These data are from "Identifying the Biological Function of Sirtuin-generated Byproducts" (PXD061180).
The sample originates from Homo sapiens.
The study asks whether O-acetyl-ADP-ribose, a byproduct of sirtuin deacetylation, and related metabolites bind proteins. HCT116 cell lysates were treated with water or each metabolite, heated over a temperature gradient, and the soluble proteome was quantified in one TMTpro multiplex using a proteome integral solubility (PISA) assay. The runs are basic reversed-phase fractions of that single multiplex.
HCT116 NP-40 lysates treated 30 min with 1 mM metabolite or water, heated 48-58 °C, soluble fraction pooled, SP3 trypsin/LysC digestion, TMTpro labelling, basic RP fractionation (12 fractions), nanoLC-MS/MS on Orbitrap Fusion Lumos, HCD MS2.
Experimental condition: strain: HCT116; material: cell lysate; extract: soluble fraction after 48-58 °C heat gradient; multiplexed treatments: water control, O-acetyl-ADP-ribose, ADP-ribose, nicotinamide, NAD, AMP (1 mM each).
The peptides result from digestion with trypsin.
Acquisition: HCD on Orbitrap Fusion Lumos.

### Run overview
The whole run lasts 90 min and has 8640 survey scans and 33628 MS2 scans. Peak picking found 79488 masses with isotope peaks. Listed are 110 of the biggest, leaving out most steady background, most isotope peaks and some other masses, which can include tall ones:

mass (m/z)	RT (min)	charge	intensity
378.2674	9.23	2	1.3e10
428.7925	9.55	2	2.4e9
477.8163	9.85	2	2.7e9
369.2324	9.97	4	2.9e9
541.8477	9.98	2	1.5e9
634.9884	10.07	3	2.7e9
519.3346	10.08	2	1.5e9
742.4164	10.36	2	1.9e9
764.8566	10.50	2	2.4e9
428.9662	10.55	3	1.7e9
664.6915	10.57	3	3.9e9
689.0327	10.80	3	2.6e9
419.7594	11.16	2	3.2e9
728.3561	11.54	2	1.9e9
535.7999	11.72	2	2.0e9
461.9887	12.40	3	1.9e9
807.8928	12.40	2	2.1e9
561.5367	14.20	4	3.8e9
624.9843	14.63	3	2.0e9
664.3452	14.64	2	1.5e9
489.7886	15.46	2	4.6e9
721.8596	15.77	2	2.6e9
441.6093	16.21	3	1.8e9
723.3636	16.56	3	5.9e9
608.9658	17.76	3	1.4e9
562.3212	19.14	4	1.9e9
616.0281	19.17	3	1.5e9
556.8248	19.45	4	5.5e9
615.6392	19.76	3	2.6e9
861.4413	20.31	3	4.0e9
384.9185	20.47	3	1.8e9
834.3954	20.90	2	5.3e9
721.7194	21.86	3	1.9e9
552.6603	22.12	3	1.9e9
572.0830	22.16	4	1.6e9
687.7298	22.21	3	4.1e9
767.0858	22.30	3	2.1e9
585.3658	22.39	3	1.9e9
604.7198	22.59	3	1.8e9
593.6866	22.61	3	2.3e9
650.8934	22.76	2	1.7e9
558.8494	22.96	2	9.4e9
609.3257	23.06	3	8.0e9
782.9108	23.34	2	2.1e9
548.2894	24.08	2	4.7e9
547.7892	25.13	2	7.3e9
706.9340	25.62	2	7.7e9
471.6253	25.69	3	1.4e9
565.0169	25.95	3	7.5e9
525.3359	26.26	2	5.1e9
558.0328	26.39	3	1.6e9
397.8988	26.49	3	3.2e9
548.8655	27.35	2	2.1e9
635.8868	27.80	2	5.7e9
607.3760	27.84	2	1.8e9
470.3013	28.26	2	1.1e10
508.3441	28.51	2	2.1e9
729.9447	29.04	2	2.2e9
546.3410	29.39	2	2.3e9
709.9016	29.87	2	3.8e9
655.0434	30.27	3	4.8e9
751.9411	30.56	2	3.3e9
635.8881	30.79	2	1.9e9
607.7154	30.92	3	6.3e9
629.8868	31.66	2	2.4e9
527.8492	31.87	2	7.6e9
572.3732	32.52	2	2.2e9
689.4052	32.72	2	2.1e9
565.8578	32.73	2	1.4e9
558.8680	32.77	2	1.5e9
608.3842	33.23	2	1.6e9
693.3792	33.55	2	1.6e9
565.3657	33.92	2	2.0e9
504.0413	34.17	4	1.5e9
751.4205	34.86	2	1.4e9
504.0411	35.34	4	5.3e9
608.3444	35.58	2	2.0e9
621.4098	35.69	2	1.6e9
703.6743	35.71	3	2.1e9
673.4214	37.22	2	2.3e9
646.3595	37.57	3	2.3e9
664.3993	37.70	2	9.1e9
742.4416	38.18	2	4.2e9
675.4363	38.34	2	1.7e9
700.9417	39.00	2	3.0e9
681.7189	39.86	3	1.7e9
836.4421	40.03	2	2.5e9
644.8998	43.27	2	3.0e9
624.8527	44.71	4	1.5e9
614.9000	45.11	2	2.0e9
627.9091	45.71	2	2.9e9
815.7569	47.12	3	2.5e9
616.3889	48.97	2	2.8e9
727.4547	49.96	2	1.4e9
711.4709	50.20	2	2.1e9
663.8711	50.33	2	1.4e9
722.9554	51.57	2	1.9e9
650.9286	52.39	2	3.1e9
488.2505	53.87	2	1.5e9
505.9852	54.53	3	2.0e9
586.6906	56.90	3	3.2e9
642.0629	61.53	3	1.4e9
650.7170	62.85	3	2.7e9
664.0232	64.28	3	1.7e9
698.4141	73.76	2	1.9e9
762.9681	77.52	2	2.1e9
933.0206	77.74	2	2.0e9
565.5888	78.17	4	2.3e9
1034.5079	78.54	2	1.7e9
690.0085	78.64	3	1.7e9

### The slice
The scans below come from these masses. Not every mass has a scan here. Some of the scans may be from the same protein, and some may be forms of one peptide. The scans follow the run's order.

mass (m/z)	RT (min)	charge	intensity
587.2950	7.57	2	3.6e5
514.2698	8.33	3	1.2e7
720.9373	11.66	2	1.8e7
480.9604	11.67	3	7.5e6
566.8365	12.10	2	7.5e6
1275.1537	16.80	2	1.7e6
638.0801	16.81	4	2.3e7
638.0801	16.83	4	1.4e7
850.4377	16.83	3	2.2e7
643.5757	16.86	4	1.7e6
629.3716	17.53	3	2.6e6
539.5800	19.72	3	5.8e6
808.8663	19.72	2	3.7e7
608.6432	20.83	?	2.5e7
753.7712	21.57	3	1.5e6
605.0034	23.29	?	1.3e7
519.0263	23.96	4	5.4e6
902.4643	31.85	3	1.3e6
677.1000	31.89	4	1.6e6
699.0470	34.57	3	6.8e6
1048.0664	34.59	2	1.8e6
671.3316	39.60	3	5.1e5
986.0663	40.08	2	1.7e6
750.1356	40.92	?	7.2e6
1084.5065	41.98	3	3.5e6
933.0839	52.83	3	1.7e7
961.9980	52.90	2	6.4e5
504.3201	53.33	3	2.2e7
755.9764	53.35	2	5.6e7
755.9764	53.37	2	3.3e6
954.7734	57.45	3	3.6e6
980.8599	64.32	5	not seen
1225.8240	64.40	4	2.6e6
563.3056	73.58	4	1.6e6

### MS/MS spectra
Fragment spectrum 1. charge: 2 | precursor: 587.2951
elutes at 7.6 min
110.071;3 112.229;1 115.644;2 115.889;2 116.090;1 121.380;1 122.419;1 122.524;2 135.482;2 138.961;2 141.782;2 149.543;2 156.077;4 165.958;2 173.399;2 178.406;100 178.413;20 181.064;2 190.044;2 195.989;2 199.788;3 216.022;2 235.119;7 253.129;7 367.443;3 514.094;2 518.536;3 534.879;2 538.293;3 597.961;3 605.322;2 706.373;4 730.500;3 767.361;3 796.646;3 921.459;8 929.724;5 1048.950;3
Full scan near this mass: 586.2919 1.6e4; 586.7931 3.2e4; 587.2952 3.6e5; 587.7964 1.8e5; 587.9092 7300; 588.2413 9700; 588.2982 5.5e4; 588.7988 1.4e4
Likeliest peptide: [TMTpro]-GEGGTTNPH (prob. 75%)
Identified fragments:
mz,ion
110.071,imm H
156.077,y1
235.119,y2-H2O
253.129,y2
605.322,b4
706.373,b5
921.459,b7

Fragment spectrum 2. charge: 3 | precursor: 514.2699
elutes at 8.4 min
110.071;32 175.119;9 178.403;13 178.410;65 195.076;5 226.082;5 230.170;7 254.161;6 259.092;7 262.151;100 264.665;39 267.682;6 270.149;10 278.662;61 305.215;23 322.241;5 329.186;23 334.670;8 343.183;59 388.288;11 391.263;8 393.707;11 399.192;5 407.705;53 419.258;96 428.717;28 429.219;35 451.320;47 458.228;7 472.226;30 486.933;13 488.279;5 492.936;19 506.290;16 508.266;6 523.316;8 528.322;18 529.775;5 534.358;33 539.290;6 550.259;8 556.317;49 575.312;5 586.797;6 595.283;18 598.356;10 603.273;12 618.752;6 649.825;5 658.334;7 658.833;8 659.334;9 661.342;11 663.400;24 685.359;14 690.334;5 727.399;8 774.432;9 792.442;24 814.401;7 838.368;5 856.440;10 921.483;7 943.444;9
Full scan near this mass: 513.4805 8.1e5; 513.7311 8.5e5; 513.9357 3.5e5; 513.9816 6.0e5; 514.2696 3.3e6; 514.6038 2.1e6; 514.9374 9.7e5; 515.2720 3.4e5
Likeliest peptide: [TMTpro]-NHEEEM[Oxidation]K[TMTpro] (prob. 99%)
Identified fragments:
mz,ion
110.071,imm H
259.092,EE internal
270.149,b2-NH3 2+
278.662,b2 2+
305.215,tag ion
334.670,b3-NH3 2+
343.183,b3 2+
391.263,a1
399.192,b4-NH3 2+
407.705,b4 2+
419.258,b1
451.320,y1
472.226,b5 2+
492.936,parent-CH4SO 3+
508.266,parent-H2O 3+
528.322,a2
534.358,y2-CH4SO
539.290,b2-NH3
556.317,b2
598.356,y2
663.400,y3-CH4SO
685.359,b3
727.399,y3
792.442,y4-CH4SO
814.401,b4
856.440,y4
921.483,y5-CH4SO
943.444,b5

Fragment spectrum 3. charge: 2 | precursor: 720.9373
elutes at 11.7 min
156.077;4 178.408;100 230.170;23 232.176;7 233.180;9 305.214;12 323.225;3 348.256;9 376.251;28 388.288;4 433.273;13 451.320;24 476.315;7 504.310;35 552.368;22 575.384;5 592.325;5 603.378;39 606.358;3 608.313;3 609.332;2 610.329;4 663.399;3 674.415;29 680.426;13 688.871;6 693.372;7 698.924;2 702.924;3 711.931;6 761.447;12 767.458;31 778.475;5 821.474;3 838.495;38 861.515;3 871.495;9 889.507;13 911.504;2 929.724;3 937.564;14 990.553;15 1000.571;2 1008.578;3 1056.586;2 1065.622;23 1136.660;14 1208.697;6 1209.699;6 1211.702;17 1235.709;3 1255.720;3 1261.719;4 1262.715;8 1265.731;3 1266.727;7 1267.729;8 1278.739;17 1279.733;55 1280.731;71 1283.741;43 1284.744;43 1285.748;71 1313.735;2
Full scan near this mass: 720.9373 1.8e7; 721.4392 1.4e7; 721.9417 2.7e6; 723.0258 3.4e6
Likeliest peptide: [TMTpro]-AGAVASQTK[TMTpro] (prob. 99%)
Identified fragments:
mz,ion
305.214,tag ion
348.256,a1
376.251,b1
433.273,b2
451.320,y1
476.315,a3
504.310,b3
552.368,y2
575.384,a4
603.378,b4
663.399,y3-NH3
674.415,b5
680.426,y3
711.931,parent-H2O 2+
761.447,b6
767.458,y4
821.474,y5-NH3
838.495,y5
861.515,a7
871.495,b7-H2O
889.507,b7
937.564,y6
990.553,b8
1065.622,y8

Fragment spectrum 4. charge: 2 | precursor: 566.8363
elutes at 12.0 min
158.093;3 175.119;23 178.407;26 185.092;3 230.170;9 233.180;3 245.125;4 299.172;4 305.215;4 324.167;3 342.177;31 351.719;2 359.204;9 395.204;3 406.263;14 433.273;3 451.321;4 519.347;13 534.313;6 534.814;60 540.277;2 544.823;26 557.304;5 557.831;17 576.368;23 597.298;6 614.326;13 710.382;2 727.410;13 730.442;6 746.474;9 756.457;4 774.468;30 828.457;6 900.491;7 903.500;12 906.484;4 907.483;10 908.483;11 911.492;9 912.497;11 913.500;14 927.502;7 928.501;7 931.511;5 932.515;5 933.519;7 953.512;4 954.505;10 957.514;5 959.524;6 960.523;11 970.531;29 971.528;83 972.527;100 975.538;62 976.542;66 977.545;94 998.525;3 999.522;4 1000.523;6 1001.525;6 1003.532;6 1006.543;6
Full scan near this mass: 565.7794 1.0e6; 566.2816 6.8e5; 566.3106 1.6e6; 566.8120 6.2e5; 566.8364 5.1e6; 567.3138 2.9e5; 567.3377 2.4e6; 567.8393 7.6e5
Likeliest peptide: [TMTpro]-TLGPTPSR (prob. 99%)
Identified fragments:
mz,ion
158.093,y1-NH3
175.119,y1
245.125,y2-NH3
305.215,tag ion
342.177,y3-NH3
359.204,y3
406.263,b1
519.347,b2
540.277,y5-NH3
557.304,y5
557.831,parent-H2O 2+
576.368,b3
597.298,y6-NH3
614.326,y6
710.382,y7-NH3
727.410,y7
746.474,a5
756.457,b5-H2O
774.468,b5

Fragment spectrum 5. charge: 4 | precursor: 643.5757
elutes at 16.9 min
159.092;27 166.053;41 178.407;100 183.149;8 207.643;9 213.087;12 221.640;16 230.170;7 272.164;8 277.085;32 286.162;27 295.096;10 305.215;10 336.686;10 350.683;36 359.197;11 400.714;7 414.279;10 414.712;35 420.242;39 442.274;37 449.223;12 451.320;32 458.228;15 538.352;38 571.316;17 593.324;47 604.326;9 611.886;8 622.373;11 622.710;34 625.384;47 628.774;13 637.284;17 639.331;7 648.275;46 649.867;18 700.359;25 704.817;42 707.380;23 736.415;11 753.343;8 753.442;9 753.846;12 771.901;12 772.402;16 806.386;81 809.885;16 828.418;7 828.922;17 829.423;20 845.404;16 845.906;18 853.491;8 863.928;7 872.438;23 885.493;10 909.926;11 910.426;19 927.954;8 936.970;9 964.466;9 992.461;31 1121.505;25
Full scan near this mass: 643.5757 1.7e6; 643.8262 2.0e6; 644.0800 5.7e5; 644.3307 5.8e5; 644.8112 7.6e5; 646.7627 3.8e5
Likeliest peptide: [TMTpro]-HEEQSNEDIPIAEQSSK[TMTpro] and a sodium ion in place of a proton (+21.982 Da), position not fixed by the fragments (prob. 90%)
Identified fragments:
mz,ion
221.640,b1 2+
286.162,b2 2+
305.215,tag ion
350.683,b3 2+
414.279,a1
414.712,b4 2+
442.274,b1
449.223,b5-H2O 2+
451.320,y1
458.228,b5 2+
538.352,y2
571.316,b2
625.384,y3
648.275,b8 2+
700.359,b3
704.817,b9 2+
707.380,y10 2+
736.415,y4-NH3
753.343,b10 2+
753.442,y4
753.846,b10 2+ isotope
771.901,y11 2+
772.402,y11 2+ isotope
809.885,b11 2+
828.418,b4
828.922,y12 2+
829.423,y12 2+ isotope
845.404,b12 2+
845.906,b12 2+ isotope
863.928,y13-NH3 2+
872.438,y13 2+
909.926,b13 2+
910.426,b13 2+ isotope
927.954,y14-NH3 2+

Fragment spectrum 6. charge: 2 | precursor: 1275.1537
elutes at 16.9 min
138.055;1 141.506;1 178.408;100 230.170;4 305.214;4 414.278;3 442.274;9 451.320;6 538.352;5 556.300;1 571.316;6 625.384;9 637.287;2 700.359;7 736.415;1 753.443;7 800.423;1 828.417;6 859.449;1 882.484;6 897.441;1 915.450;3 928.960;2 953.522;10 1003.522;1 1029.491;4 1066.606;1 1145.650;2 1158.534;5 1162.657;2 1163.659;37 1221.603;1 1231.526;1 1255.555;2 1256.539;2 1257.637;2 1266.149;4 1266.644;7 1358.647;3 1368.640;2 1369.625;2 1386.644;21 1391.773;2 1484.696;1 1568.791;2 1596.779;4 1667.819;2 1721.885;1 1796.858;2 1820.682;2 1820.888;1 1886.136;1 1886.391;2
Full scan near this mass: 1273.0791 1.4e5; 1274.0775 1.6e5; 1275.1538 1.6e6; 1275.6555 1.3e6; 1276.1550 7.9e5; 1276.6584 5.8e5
Against scan 5, this peptide measures about 21.98 Da lighter. The peaks in common include that scan's b1, b2, b3, b4, y1, y2, y3 and y4. Shifted by that mass, divided by the ion's charge: scan 5's b8 2+ to 637.287.
Likeliest peptide: [TMTpro]-HEEQSNEDIPIAEQSSK[TMTpro] (prob. 99%)
Identified fragments:
mz,ion
305.214,tag ion
414.278,a1
442.274,b1
451.320,y1
538.352,y2
571.316,b2
625.384,y3
637.287,b8 2+
700.359,b3
736.415,y4-NH3
753.443,y4
800.423,a4
828.417,b4
882.484,y5
897.441,b5-H2O
915.450,b5
953.522,y6
1029.491,b6
1066.606,y7
1145.650,y8-H2O
1158.534,b7
1163.659,y8
1255.555,b8-H2O
1256.539,b8-NH3
1266.149,parent-H2O 2+
1266.644,parent-NH3 2+
1358.647,a9
1368.640,b9-H2O
1369.625,b9-NH3
1386.644,b9
1391.773,y10
1568.791,a11
1596.779,b11
1667.819,b12
1721.885,y13
1796.858,b13

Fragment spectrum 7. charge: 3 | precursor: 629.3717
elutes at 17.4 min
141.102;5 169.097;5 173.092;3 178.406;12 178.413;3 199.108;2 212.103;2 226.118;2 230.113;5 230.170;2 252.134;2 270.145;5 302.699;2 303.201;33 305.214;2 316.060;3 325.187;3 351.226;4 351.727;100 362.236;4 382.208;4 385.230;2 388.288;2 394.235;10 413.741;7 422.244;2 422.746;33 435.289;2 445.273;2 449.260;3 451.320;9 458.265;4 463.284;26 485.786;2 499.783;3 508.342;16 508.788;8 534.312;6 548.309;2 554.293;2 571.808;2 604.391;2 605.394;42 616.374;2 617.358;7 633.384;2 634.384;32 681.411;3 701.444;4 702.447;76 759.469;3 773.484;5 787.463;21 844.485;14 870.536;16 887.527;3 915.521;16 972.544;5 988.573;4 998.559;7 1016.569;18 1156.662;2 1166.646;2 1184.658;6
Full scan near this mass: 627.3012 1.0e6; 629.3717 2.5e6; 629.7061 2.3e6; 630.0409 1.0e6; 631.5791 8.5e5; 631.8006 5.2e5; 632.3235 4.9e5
Likeliest peptide: [TMTpro]-GTPGK[Acetyl]GATPAPPGK[TMTpro] (prob. 90%)
Identified fragments:
mz,ion
141.102,PA-CO internal
169.097,PA internal
173.092,AT internal
199.108,TP internal
212.103,GAT-H2O internal
230.113,GAT internal
252.134,PPG internal
270.145,ATP internal
303.201,y3 2+
305.214,tag ion
325.187,PGK[Acetyl] internal
351.727,y4 2+
362.236,b1
382.208,PGK[Acetyl]G internal
385.230,b5-H2O 2+
394.235,b5 2+
413.741,b6-H2O 2+
422.746,b6 2+
435.289,a2
445.273,b2-H2O
449.260,b7-H2O 2+
451.320,y1
458.265,b7 2+
463.284,b2
499.783,b8-H2O 2+
508.342,y2
508.788,b8 2+
548.309,b9-H2O 2+
554.293,PGK[Acetyl]GAT internal
605.394,y3
617.358,b4
702.447,y4
759.469,a5
773.484,y5
787.463,b5
844.485,b6
870.536,y6
887.527,a7
915.521,b7
988.573,a8
998.559,b8-H2O
1016.569,b8
1156.662,a10
1166.646,b10-H2O
1184.658,b10

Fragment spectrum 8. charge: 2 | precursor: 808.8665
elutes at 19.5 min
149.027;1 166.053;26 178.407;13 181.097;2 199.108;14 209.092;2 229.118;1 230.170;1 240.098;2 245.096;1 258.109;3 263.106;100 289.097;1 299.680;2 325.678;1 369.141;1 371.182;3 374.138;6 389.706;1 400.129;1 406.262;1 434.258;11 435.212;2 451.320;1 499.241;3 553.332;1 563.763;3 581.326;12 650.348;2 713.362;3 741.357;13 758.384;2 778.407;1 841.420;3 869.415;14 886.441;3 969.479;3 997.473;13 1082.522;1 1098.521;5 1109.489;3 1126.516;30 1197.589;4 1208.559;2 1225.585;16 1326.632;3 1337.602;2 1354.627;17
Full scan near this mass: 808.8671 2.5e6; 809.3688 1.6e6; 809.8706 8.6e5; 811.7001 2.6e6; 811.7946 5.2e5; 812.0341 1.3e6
Likeliest peptide: [TMTpro]-EFC[Carbamidomethyl]QQEVEPM[Oxidation] (prob. 99%)
Identified fragments:
mz,ion
166.053,y1
199.108,y2-CH4SO
229.118,EV internal
240.098,QE-H2O internal
245.096,y2-H2O
258.109,QE internal
263.106,y2
289.097,C[Carbamidomethyl]Q internal
374.138,y3-H2O
406.262,a1
434.258,b1
553.332,a2
581.326,b2
713.362,a3
741.357,b3
841.420,a4
869.415,b4
969.479,a5
997.473,b5
1098.521,a6
1109.489,b6-NH3
1126.516,b6
1197.589,a7
1208.559,b7-NH3
1225.585,b7
1326.632,a8
1337.602,b8-NH3
1354.627,b8

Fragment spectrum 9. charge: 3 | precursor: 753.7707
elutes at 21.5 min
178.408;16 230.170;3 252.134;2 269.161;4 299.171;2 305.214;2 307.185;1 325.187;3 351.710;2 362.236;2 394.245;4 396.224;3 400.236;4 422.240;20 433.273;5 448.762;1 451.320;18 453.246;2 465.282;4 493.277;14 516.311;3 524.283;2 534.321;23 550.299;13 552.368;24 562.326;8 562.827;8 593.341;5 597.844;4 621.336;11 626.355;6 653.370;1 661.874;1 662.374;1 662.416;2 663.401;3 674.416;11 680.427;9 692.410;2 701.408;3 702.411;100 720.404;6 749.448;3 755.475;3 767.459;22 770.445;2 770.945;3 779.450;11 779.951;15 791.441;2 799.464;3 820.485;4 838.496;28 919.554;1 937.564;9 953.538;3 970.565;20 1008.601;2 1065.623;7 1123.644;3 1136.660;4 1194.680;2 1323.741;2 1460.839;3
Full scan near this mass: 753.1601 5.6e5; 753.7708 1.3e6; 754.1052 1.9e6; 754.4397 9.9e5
Against scan 3, the neutral mass is about 818.43 Da heavier. Shared peaks include scan 3's y1, y2, y3, y4, y5, y6 and y8. Moved by the same mass: that scan's b1 to 1194.680 (b10 here).
Likeliest peptide: [TMTpro]-GATPAPPGK[Acetyl]AGAVASQTK[TMTpro] (prob. 90%)
Identified fragments:
mz,ion
252.134,PPG internal
299.171,GK[Acetyl]A internal
305.214,tag ion
325.187,PGK[Acetyl] internal
362.236,b1
396.224,PGK[Acetyl]A internal
422.240,PPGK[Acetyl] internal
433.273,b2
451.320,y1
453.246,PGK[Acetyl]AG internal
493.277,PPGK[Acetyl]A internal
516.311,b3-H2O
524.283,PGK[Acetyl]AGA internal
534.321,b3
550.299,PPGK[Acetyl]AG internal
552.368,y2
562.326,b9 2+
562.827,b9 2+ isotope
597.844,b10 2+
626.355,b11 2+
661.874,b12 2+
662.374,b12 2+ isotope
662.416,y3-H2O
663.401,y3-NH3
674.416,a5
680.427,y3
702.411,b5
749.448,y4-H2O
767.459,y4
770.445,y13-H2O 2+
770.945,y13-H2O 2+ isotope
779.450,y13 2+
779.951,y13 2+ isotope
799.464,b6
820.485,y5-H2O
838.496,y5
919.554,y6-H2O
937.564,y6
953.538,b8
1008.601,y7
1065.623,y8
1123.644,b9
1136.660,y9
1194.680,b10
1460.839,y12

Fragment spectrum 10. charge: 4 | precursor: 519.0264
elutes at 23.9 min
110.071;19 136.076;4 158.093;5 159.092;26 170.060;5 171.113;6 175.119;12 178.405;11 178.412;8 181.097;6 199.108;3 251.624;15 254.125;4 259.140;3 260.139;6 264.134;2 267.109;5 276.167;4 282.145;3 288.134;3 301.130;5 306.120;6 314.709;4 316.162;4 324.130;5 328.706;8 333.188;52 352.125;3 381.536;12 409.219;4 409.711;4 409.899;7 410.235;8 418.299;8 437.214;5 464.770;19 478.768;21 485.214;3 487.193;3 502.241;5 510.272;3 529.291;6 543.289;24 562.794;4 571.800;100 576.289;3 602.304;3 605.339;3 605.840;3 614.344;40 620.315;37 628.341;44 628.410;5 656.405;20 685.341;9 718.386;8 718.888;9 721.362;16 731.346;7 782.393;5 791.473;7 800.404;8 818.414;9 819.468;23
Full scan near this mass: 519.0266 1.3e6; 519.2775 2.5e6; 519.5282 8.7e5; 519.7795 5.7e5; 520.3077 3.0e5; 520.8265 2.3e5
Likeliest peptide: [TMTpro]-LTHYHEGLPTTWGTR (prob. 99%)
Identified fragments:
mz,ion
110.071,imm H
136.076,imm Y
158.093,y1-NH3
159.092,imm W
171.113,GL internal
175.119,y1
181.097,PT-H2O internal
199.108,PT internal
251.624,y4-NH3 2+
259.140,y2-NH3
260.139,y4 2+
267.109,HE internal
276.167,y2
288.134,TW internal
301.130,HY internal
306.120,HEG-H2O internal
316.162,y3-NH3
324.130,HEG internal
328.706,b3 2+
333.188,y3
381.536,b7 3+
409.711,y7 2+
410.235,b4 2+
418.299,b1
437.214,HEGL internal
478.768,b5 2+
487.193,YHEG internal
502.241,y4-NH3
543.289,b6 2+
562.794,b7-H2O 2+
571.800,b7 2+
602.304,y5-H2O
620.315,y5
628.341,b8 2+
628.410,a3
656.405,b3
718.386,b10-H2O 2+
718.888,b10-H2O 2+ isotope
721.362,y6
791.473,a4
800.404,y7-H2O
818.414,y7
819.468,b4

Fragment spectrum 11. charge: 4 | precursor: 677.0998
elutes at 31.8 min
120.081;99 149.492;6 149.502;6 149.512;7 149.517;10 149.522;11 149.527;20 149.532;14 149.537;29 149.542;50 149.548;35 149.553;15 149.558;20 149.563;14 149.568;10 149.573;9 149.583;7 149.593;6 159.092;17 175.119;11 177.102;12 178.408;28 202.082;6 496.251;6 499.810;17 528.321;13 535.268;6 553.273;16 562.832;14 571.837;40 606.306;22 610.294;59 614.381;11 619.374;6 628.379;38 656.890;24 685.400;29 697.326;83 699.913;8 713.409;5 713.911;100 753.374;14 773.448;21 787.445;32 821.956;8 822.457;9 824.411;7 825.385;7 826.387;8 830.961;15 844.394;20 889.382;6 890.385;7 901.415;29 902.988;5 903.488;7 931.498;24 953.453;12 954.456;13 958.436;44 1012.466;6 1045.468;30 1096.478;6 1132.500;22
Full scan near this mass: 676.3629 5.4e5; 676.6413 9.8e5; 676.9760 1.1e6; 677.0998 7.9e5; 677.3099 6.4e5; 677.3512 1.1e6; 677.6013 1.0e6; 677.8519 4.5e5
Likeliest peptide: [TMTpro]-SSSK[TMTpro]GSLGGGFSSGGFSGGSFSR (prob. 99%)
Identified fragments:
mz,ion
120.081,imm F
175.119,y1
202.082,SGG internal
496.251,y4
499.810,b4 2+
528.321,b5 2+
553.273,y5
562.832,b6-H2O 2+
571.837,b6 2+
610.294,y6
619.374,b7-H2O 2+
628.379,b7 2+
656.890,b8 2+
685.400,b9 2+
697.326,y7
713.911,b10 2+
787.445,b11 2+
821.956,b12-H2O 2+
822.457,b12-H2O 2+ isotope
826.387,y8-H2O
830.961,b12 2+
844.394,y8
901.415,y9
902.988,b14 2+
903.488,b14 2+ isotope
931.498,b15 2+
958.436,y10
1045.468,y11
1132.500,y12

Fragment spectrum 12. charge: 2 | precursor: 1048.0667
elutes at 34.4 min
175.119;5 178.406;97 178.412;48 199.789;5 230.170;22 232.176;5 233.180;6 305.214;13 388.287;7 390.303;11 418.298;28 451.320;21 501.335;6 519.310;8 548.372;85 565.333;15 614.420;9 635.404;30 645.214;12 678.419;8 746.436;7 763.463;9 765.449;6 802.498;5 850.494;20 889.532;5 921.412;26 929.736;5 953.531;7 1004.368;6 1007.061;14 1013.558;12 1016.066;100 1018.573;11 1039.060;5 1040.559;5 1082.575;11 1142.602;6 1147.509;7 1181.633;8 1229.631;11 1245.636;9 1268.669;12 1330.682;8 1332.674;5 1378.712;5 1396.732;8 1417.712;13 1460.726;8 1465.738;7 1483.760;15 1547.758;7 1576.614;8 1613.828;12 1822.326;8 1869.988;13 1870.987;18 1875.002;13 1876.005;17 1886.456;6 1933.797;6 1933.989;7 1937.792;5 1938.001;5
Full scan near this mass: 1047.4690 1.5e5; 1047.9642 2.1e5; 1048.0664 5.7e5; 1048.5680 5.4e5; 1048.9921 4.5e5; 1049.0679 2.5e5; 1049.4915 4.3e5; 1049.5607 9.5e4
Likeliest peptide: [TMTpro]-LM[Oxidation]LSTSEYSQSPK[TMTpro] (prob. 99%)
Identified fragments:
mz,ion
305.214,tag ion
390.303,a1
418.298,b1
451.320,y1
501.335,b2-CH4SO
548.372,y2
565.333,b2
614.420,b3-CH4SO
635.404,y3
678.419,b3
746.436,y4-NH3
763.463,y4
765.449,b4
802.498,b5-CH4SO
850.494,y5
889.532,b6-CH4SO
953.531,b6
1013.558,y6
1016.066,parent-CH4SO 2+
1018.573,b7-CH4SO
1039.060,parent-H2O 2+
1082.575,b7
1142.602,y7
1181.633,b8-CH4SO
1229.631,y8
1245.636,b8
1268.669,b9-CH4SO
1330.682,y9
1332.674,b9
1396.732,b10-CH4SO
1417.712,y10
1460.726,b10
1483.760,b11-CH4SO
1547.758,b11
1613.828,y12-CH4SO

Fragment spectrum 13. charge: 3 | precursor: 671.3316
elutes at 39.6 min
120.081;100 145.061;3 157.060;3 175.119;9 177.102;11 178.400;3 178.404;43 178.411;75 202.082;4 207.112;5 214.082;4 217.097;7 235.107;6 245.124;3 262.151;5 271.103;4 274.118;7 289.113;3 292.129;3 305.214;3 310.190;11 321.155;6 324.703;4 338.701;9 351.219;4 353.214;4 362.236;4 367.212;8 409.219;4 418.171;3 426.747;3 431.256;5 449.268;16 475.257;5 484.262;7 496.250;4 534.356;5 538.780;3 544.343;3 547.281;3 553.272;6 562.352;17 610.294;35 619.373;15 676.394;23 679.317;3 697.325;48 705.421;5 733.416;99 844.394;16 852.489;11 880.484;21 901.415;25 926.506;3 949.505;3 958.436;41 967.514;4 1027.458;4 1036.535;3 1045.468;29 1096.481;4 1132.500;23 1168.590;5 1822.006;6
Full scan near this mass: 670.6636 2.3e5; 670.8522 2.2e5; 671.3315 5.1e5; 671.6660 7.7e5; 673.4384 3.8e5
Compared with scan 11, the neutral mass is about 693.40 Da lighter. The peaks in common include that scan's y5, y6, y7, y8, y9, y10, y11 and y12.
Likeliest peptide: [TMTpro]-GSLGGGFSSGGFSGGSFSR (prob. 99%)
Identified fragments:
mz,ion
120.081,imm F
145.061,SG internal
175.119,y1
202.082,SGG internal
207.112,FS-CO internal
217.097,FS-H2O internal
235.107,FS internal
245.124,y2-NH3
262.151,y2
274.118,GFS-H2O internal
289.113,SSGG internal
292.129,GFS internal
305.214,tag ion
362.236,b1
409.219,y3
431.256,b2-H2O
449.268,b2
496.250,y4
534.356,a3
544.343,b3-H2O
553.272,y5
562.352,b3
610.294,y6
619.373,b4
676.394,b5
679.317,y7-H2O
697.325,y7
705.421,a6
733.416,b6
844.394,y8
852.489,a7
880.484,b7
901.415,y9
949.505,b8-H2O
958.436,y10
967.514,b8
1027.458,y11-H2O
1036.535,b9-H2O
1045.468,y11
1132.500,y12
1168.590,b11

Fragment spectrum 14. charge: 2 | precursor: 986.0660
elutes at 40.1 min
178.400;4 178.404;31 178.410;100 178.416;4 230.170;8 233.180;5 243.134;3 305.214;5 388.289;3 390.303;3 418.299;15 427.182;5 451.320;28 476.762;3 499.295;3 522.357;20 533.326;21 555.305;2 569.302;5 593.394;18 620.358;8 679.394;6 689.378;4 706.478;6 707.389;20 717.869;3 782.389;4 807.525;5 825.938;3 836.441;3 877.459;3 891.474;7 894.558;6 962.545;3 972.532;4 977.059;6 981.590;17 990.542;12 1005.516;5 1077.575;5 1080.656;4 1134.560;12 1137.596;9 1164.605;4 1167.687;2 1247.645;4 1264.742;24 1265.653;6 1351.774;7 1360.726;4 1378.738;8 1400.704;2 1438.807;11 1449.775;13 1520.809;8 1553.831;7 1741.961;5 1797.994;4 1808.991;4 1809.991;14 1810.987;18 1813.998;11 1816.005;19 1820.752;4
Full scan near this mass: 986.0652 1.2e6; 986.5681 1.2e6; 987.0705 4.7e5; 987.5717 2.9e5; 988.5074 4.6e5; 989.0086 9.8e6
Likeliest peptide: [TMTpro]-LDSSPSVSSTLAAK[TMTpro] (prob. 99%)
Identified fragments:
mz,ion
305.214,tag ion
390.303,a1
418.299,b1
451.320,y1
522.357,y2
533.326,b2
593.394,y3
620.358,b3
679.394,a4
689.378,b4-H2O
706.478,y4
707.389,b4
807.525,y5
891.474,b6
894.558,y6
962.545,a7
972.532,b7-H2O
977.059,parent-H2O 2+
981.590,y7
990.542,b7
1077.575,b8
1080.656,y8
1164.605,b9
1167.687,y9
1247.645,b10-H2O
1264.742,y10
1265.653,b10
1351.774,y11
1360.726,b11-H2O
1378.738,b11
1438.807,y12
1449.775,b12
1520.809,b13
1553.831,y13

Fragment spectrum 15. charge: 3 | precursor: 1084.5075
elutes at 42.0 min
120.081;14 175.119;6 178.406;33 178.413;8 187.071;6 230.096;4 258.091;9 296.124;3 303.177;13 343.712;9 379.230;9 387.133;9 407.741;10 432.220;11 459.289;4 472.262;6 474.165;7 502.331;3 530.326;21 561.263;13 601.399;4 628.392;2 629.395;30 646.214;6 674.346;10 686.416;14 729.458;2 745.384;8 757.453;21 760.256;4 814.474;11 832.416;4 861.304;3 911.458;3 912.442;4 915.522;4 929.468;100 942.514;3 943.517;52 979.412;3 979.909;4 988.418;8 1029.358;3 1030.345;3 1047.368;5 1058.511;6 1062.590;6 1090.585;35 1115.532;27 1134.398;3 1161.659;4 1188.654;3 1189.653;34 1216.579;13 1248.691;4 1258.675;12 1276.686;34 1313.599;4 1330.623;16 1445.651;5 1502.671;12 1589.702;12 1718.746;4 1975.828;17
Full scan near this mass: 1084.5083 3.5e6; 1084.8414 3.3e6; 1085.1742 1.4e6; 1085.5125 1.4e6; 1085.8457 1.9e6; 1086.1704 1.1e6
Likeliest peptide: [TMTpro]-PGAVGAGEFVSPC[Carbamidomethyl]ESGDNTGEPSALEEQR (prob. 99%)
Identified fragments:
mz,ion
120.081,imm F
175.119,y1
187.071,GE internal
230.096,PC[Carbamidomethyl]-CO internal
258.091,PC[Carbamidomethyl] internal
303.177,y2
387.133,PC[Carbamidomethyl]E internal
432.220,y3
459.289,b2
474.165,SPC[Carbamidomethyl]E internal
502.331,a3
530.326,b3
561.263,y4
601.399,a4
629.395,b4
646.214,PC[Carbamidomethyl]ESGD internal
674.346,y5
686.416,b5
729.458,a6
745.384,y6
757.453,b6
814.474,b7
832.416,y7
911.458,y8-H2O
912.442,y8-NH3
915.522,a8
929.468,y8
943.517,b8
979.412,y18-H2O 2+
979.909,y18-NH3 2+
988.418,y18 2+
1058.511,y9
1062.590,a9
1090.585,b9
1115.532,y10
1161.659,a10
1189.653,b10
1216.579,y11
1248.691,a11
1258.675,b11-H2O
1276.686,b11
1313.599,y12-NH3
1330.623,y12
1445.651,y13
1502.671,y14
1589.702,y15
1718.746,y16
1975.828,y18

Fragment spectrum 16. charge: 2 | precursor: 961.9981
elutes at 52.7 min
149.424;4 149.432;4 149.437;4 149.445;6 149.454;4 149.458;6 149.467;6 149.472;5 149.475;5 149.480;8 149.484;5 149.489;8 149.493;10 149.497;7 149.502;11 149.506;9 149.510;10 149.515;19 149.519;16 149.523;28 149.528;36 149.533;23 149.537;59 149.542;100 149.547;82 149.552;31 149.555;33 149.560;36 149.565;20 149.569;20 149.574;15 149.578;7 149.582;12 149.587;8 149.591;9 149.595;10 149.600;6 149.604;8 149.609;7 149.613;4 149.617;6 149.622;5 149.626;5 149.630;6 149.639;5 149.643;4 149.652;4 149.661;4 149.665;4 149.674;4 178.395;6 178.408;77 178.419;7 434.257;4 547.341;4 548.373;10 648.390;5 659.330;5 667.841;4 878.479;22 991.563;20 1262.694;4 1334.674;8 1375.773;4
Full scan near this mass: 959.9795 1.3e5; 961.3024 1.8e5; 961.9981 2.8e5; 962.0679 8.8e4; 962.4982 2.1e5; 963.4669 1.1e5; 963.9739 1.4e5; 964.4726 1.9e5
Likeliest peptide: [TMTpro]-ELTTEIDNNIEQIS (prob. 65%)
Identified fragments:
mz,ion
434.257,b1
547.341,b2
648.390,b3
878.479,b5
991.563,b6
1334.674,b9

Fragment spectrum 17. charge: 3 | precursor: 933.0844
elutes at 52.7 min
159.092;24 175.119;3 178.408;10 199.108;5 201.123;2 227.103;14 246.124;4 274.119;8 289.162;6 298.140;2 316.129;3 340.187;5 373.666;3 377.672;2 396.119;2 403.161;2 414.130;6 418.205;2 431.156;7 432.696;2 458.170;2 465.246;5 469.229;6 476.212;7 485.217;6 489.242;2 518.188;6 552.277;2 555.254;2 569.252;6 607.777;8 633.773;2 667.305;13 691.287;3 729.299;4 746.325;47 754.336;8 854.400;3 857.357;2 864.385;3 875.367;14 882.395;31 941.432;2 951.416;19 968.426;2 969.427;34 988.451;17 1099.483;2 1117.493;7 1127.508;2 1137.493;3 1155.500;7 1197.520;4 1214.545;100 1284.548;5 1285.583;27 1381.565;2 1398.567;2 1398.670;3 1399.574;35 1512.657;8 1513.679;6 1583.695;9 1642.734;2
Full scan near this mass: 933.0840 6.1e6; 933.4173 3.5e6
Likeliest peptide: [TMTpro]-C[Carbamidomethyl]SDSQSWEDIAPEIEPC[Carbamidomethyl]AENR (prob. 99%)
Identified fragments:
mz,ion
159.092,imm W
175.119,y1
199.108,PE-CO internal
227.103,PE internal
246.124,SW-CO internal
274.119,SW internal
289.162,y2
298.140,APE internal
316.129,WE internal
340.187,PEI internal
373.666,y6 2+
403.161,SWE internal
418.205,y3
431.156,WED internal
458.170,EPC[Carbamidomethyl]A internal
465.246,b1
469.229,PEIE internal
489.242,y4
518.188,SWED internal
552.277,b2
607.777,y10 2+
667.305,b3
729.299,y6-NH3
746.325,y6
754.336,b4
854.400,a5
857.357,y7-H2O
864.385,b5-H2O
875.367,y7
882.395,b5
941.432,a6
951.416,b6-H2O
969.427,b6
988.451,y8
1099.483,y9-H2O
1117.493,y9
1127.508,a7
1137.493,b7-H2O
1155.500,b7
1197.520,y10-NH3
1214.545,y10
1284.548,b8
1285.583,y11
1381.565,b9-H2O
1398.670,y12
1399.574,b9
1512.657,b10
1583.695,b11
1642.734,y14

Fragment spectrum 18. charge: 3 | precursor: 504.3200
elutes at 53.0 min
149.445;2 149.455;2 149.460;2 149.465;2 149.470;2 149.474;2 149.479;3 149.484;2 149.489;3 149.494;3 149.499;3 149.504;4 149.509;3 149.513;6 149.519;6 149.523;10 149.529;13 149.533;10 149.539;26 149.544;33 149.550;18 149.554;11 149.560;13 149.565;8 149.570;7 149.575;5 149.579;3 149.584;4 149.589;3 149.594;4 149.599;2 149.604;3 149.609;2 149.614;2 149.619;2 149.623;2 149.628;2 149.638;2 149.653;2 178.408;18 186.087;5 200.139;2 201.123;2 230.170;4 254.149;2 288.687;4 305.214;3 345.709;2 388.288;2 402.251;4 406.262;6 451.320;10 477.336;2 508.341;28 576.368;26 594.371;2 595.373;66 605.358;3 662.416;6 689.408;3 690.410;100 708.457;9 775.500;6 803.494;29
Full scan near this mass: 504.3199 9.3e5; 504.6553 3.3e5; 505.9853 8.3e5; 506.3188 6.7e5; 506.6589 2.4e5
Likeliest peptide: [TMTpro]-TVANLLSGK[TMTpro] (prob. 99%)
Identified fragments:
mz,ion
186.087,AN internal
201.123,LS internal
305.214,tag ion
406.262,b1
451.320,y1
477.336,a2
508.341,y2
576.368,b3
595.373,y3
662.416,a4
690.410,b4
708.457,y4
775.500,a5
803.494,b5

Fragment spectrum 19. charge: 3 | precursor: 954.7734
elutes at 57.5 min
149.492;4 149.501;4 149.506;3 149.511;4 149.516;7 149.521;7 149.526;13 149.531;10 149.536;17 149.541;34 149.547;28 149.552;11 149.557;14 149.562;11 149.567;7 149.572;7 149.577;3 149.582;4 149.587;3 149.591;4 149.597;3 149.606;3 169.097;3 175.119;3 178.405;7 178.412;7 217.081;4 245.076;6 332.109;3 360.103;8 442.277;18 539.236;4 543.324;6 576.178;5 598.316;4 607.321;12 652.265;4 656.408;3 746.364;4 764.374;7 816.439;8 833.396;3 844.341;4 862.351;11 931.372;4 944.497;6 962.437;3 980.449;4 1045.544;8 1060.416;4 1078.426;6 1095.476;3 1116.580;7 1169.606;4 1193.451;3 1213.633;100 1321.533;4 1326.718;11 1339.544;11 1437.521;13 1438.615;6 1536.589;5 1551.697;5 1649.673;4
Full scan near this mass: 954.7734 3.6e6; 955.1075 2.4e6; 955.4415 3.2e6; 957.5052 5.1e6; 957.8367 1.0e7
Likeliest peptide: [TMTpro]-SSS[Phospho]SESEDEDVIPATQC[Carbamidomethyl]LTPGIR (prob. 35%) or [TMTpro]-SS[Phospho]SSESEDEDVIPATQC[Carbamidomethyl]LTPGIR (prob. 35%) or [TMTpro]-S[Phospho]SSSESEDEDVIPATQC[Carbamidomethyl]LTPGIR (prob. 15%) or [TMTpro]-SSSS[Phospho]ESEDEDVIPATQC[Carbamidomethyl]LTPGIR (prob. 10%)
Localization is not certain.
Identified fragments, taking the likeliest candidate:
mz,ion
169.097,PA internal
175.119,y1
217.081,SE internal
245.076,ED internal
332.109,SED internal
360.103,DED internal
442.277,y4
543.324,y5
598.316,y11-H2O 2+
607.321,y11 2+
656.408,y6
764.374,b5-H3PO4
816.439,y7
844.341,b5-H2O
862.351,b5
931.372,b6-H2O
944.497,y8
980.449,b7-H3PO4
1045.544,y9
1060.416,b7-H2O
1078.426,b7
1095.476,b8-H3PO4
1116.580,y10
1193.451,b8
1213.633,y11
1326.718,y12
1339.544,b10-H3PO4
1437.521,b10
1438.615,b11-H3PO4
1536.589,b11
1551.697,b12-H3PO4
1649.673,b12

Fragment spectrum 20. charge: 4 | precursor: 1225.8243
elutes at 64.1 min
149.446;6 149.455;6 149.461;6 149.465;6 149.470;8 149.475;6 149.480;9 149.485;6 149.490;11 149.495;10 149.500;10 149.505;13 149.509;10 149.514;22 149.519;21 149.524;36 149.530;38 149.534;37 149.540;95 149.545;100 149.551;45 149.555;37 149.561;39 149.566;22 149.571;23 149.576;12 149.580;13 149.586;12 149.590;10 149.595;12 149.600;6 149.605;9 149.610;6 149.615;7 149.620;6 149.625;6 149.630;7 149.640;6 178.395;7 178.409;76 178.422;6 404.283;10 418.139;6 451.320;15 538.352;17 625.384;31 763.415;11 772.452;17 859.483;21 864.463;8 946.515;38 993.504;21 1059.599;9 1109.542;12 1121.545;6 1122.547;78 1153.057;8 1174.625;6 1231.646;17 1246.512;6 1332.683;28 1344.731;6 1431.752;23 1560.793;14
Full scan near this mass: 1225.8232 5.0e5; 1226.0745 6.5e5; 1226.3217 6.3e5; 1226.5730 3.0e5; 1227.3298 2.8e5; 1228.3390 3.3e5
Likeliest peptide: [TMTpro]-VTEETEEPIVEC[Carbamidomethyl]QEC[Carbamidomethyl]ETEVSPSQTGGSSGDLGDISSFSSK[TMTpro] (prob. 99%)
Identified fragments:
mz,ion
404.283,b1
418.139,EC[Carbamidomethyl]Q internal
451.320,y1
538.352,y2
625.384,y3
763.415,b4
772.452,y4
859.483,y5
864.463,b5
946.515,y6
993.504,b6
1059.599,y7
1109.542,y20 2+
1122.547,b7
1153.057,y21 2+
1174.625,y8
1231.646,y9
1332.683,b9
1344.731,y10
1431.752,b10
1560.793,b11

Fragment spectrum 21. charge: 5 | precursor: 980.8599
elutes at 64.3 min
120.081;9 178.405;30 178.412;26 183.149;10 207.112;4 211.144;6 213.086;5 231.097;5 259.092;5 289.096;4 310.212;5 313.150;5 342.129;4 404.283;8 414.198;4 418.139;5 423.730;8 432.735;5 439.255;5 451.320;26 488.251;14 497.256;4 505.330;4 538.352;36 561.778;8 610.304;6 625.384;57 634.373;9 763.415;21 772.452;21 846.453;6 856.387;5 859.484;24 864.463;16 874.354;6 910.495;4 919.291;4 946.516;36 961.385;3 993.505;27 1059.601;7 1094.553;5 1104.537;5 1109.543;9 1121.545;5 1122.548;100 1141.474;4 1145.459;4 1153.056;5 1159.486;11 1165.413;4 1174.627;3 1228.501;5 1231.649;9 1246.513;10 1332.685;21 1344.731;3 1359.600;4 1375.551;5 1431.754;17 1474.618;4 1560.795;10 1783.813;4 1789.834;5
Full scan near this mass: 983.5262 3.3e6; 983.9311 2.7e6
The same neutral mass as scan 20, at another charge and at about the same time. Recurring here: scan 20's y5, y6, y7, y8, y9, y10, y20 2+ and y21 2+.
Likeliest peptide: [TMTpro]-VTEETEEPIVEC[Carbamidomethyl]QEC[Carbamidomethyl]ETEVSPSQTGGSSGDLGDISSFSSK[TMTpro] (prob. 99%)
Identified fragments:
mz,ion
120.081,imm F
183.149,PI-CO internal
211.144,PI internal
213.086,TE-H2O internal
231.097,TE internal
259.092,EE internal
289.096,C[Carbamidomethyl]Q internal
310.212,PIV internal
313.150,PSQ internal
404.283,b1
414.198,PSQT internal
418.139,EC[Carbamidomethyl]Q internal
439.255,EPIV internal
451.320,y1
505.330,b2
538.352,y2
625.384,y3
634.373,b3
763.415,b4
772.452,y4
846.453,b5-H2O
859.484,y5
864.463,b5
946.516,y6
993.505,b6
1059.601,y7
1094.553,a7
1104.537,b7-H2O
1109.543,y20 2+
1122.548,b7
1153.056,y21 2+
1174.627,y8
1231.649,y9
1332.685,b9
1344.731,y10
1431.754,b10
1560.795,b11

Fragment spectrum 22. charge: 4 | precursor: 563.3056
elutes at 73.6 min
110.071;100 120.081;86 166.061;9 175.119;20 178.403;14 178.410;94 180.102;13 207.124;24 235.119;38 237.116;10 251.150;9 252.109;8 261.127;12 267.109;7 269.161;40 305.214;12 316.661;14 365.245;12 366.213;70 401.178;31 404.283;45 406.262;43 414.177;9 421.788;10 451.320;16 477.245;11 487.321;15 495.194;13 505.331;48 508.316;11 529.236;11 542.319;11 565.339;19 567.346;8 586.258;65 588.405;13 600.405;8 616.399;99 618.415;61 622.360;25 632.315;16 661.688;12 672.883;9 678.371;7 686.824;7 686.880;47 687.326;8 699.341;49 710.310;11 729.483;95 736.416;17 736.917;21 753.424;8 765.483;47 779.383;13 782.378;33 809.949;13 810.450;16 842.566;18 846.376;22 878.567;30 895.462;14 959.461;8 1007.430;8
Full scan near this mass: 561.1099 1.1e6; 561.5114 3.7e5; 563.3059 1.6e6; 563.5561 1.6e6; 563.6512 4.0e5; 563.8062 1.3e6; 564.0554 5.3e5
Likeliest peptide: [TMTpro]-VTLFLHNNEVFHEPHI (prob. 99%)
Identified fragments:
mz,ion
110.071,imm H
120.081,imm F
207.124,PH-CO internal
235.119,PH internal
251.150,y2-H2O
252.109,HN internal
267.109,HE internal
269.161,y2
305.214,tag ion
316.661,y5 2+
366.213,y3
404.283,b1
414.177,FHE internal
477.245,y4-H2O
487.321,b2-H2O
495.194,HNNE internal
505.331,b2
508.316,b6 2+
565.339,b7 2+
600.405,b3-H2O
618.415,b3
622.360,b8 2+
632.315,y5
678.371,b9-NH3 2+
686.824,y11 2+
686.880,b9 2+
687.326,y11 2+ isotope
736.416,b10 2+
736.917,b10 2+ isotope
765.483,b4
779.383,y6
809.949,b11 2+
810.450,b11 2+ isotope
878.567,b5

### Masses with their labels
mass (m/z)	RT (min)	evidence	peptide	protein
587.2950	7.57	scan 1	[TMTpro]-GEGGTTNPH (uncertain)	OTUB1, if the peptide is right
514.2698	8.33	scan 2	[TMTpro]-NHEEEM[Oxidation]K[TMTpro]	KRT10 (or a close relative), a contaminant
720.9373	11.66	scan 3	[TMTpro]-AGAVASQTK[TMTpro]	TCOF1
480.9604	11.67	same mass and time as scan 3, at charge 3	[TMTpro]-AGAVASQTK[TMTpro]	TCOF1
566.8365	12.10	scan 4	[TMTpro]-TLGPTPSR	TCOF1
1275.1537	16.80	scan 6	[TMTpro]-HEEQSNEDIPIAEQSSK[TMTpro]	TP53BP1
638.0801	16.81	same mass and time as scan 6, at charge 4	[TMTpro]-HEEQSNEDIPIAEQSSK[TMTpro]	TP53BP1
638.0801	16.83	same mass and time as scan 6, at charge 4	[TMTpro]-HEEQSNEDIPIAEQSSK[TMTpro]	TP53BP1
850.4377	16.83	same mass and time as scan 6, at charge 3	[TMTpro]-HEEQSNEDIPIAEQSSK[TMTpro]	TP53BP1
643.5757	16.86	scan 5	[TMTpro]-HEEQSNEDIPIAEQSSK[TMTpro], carrying a sodium ion in place of a proton (+21.982 Da) at an undetermined site	TP53BP1
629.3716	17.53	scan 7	[TMTpro]-GTPGK[Acetyl]GATPAPPGK[TMTpro]	TCOF1
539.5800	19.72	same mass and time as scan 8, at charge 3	[TMTpro]-EFC[Carbamidomethyl]QQEVEPM[Oxidation]	OTUB1
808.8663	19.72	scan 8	[TMTpro]-EFC[Carbamidomethyl]QQEVEPM[Oxidation]	OTUB1
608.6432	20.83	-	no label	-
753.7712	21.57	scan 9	[TMTpro]-GATPAPPGK[Acetyl]AGAVASQTK[TMTpro]	TCOF1
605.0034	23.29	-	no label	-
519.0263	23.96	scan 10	[TMTpro]-LTHYHEGLPTTWGTR	PLOD3
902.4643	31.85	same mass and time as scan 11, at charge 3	[TMTpro]-SSSK[TMTpro]GSLGGGFSSGGFSGGSFSR	KRT10 (or a close relative), a contaminant
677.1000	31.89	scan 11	[TMTpro]-SSSK[TMTpro]GSLGGGFSSGGFSGGSFSR	KRT10 (or a close relative), a contaminant
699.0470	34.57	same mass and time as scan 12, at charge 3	[TMTpro]-LM[Oxidation]LSTSEYSQSPK[TMTpro]	TP53BP1
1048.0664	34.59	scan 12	[TMTpro]-LM[Oxidation]LSTSEYSQSPK[TMTpro]	TP53BP1
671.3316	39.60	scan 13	[TMTpro]-GSLGGGFSSGGFSGGSFSR	KRT10 (or a close relative), a contaminant
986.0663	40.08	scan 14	[TMTpro]-LDSSPSVSSTLAAK[TMTpro]	TCOF1
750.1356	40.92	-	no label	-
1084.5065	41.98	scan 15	[TMTpro]-PGAVGAGEFVSPC[Carbamidomethyl]ESGDNTGEPSALEEQR	TP53BP1
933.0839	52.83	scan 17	[TMTpro]-C[Carbamidomethyl]SDSQSWEDIAPEIEPC[Carbamidomethyl]AENR	TP53BP1
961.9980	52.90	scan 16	[TMTpro]-ELTTEIDNNIEQIS (uncertain)	KRT10 (or a close relative), a contaminant, if the peptide is right
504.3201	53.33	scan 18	[TMTpro]-TVANLLSGK[TMTpro]	TCOF1
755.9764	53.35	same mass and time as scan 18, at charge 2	[TMTpro]-TVANLLSGK[TMTpro]	TCOF1
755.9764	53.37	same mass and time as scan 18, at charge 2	[TMTpro]-TVANLLSGK[TMTpro]	TCOF1
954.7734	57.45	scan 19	[TMTpro]-SSS[Phospho]SESEDEDVIPATQC[Carbamidomethyl]LTPGIR (site uncertain)	TCOF1
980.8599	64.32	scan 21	[TMTpro]-VTEETEEPIVEC[Carbamidomethyl]QEC[Carbamidomethyl]ETEVSPSQTGGSSGDLGDISSFSSK[TMTpro]	TP53BP1
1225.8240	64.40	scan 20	[TMTpro]-VTEETEEPIVEC[Carbamidomethyl]QEC[Carbamidomethyl]ETEVSPSQTGGSSGDLGDISSFSSK[TMTpro]	TP53BP1
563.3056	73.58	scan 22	[TMTpro]-VTLFLHNNEVFHEPHI	PLOD3

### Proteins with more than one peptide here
- Scans 2, 11 and 13: 3 peptides of Keratin, type I cytoskeletal 10 (KRT10, P13645), a common contaminant. These scans cover residues 37-59 and 286-292 of its 584 residues. 1 of the peptides could also come from a close relative. Scan 16 may belong here too.
- Scans 3, 4, 7, 9, 14, 18 and 19: 7 peptides of Treacle protein (TCOF1, Q13428). These scans cover residues 147-155, 309-331, 996-1018, 1171-1178 and 1225-1238 of its 1488 residues.
- Scans 5, 6, 12, 15, 17, 20 and 21: 5 peptides of TP53-binding protein 1 (TP53BP1, Q12888). These scans cover residues 218-234, 515-527, 781-801, 1269-1308 and 1691-1719 of its 1972 residues.
- Scans 10 and 22: 2 peptides of Multifunctional procollagen lysine hydroxylase and glycosyltransferase LH3 (PLOD3, O60568). These scans cover residues 328-343 and 715-729 of its 738 residues.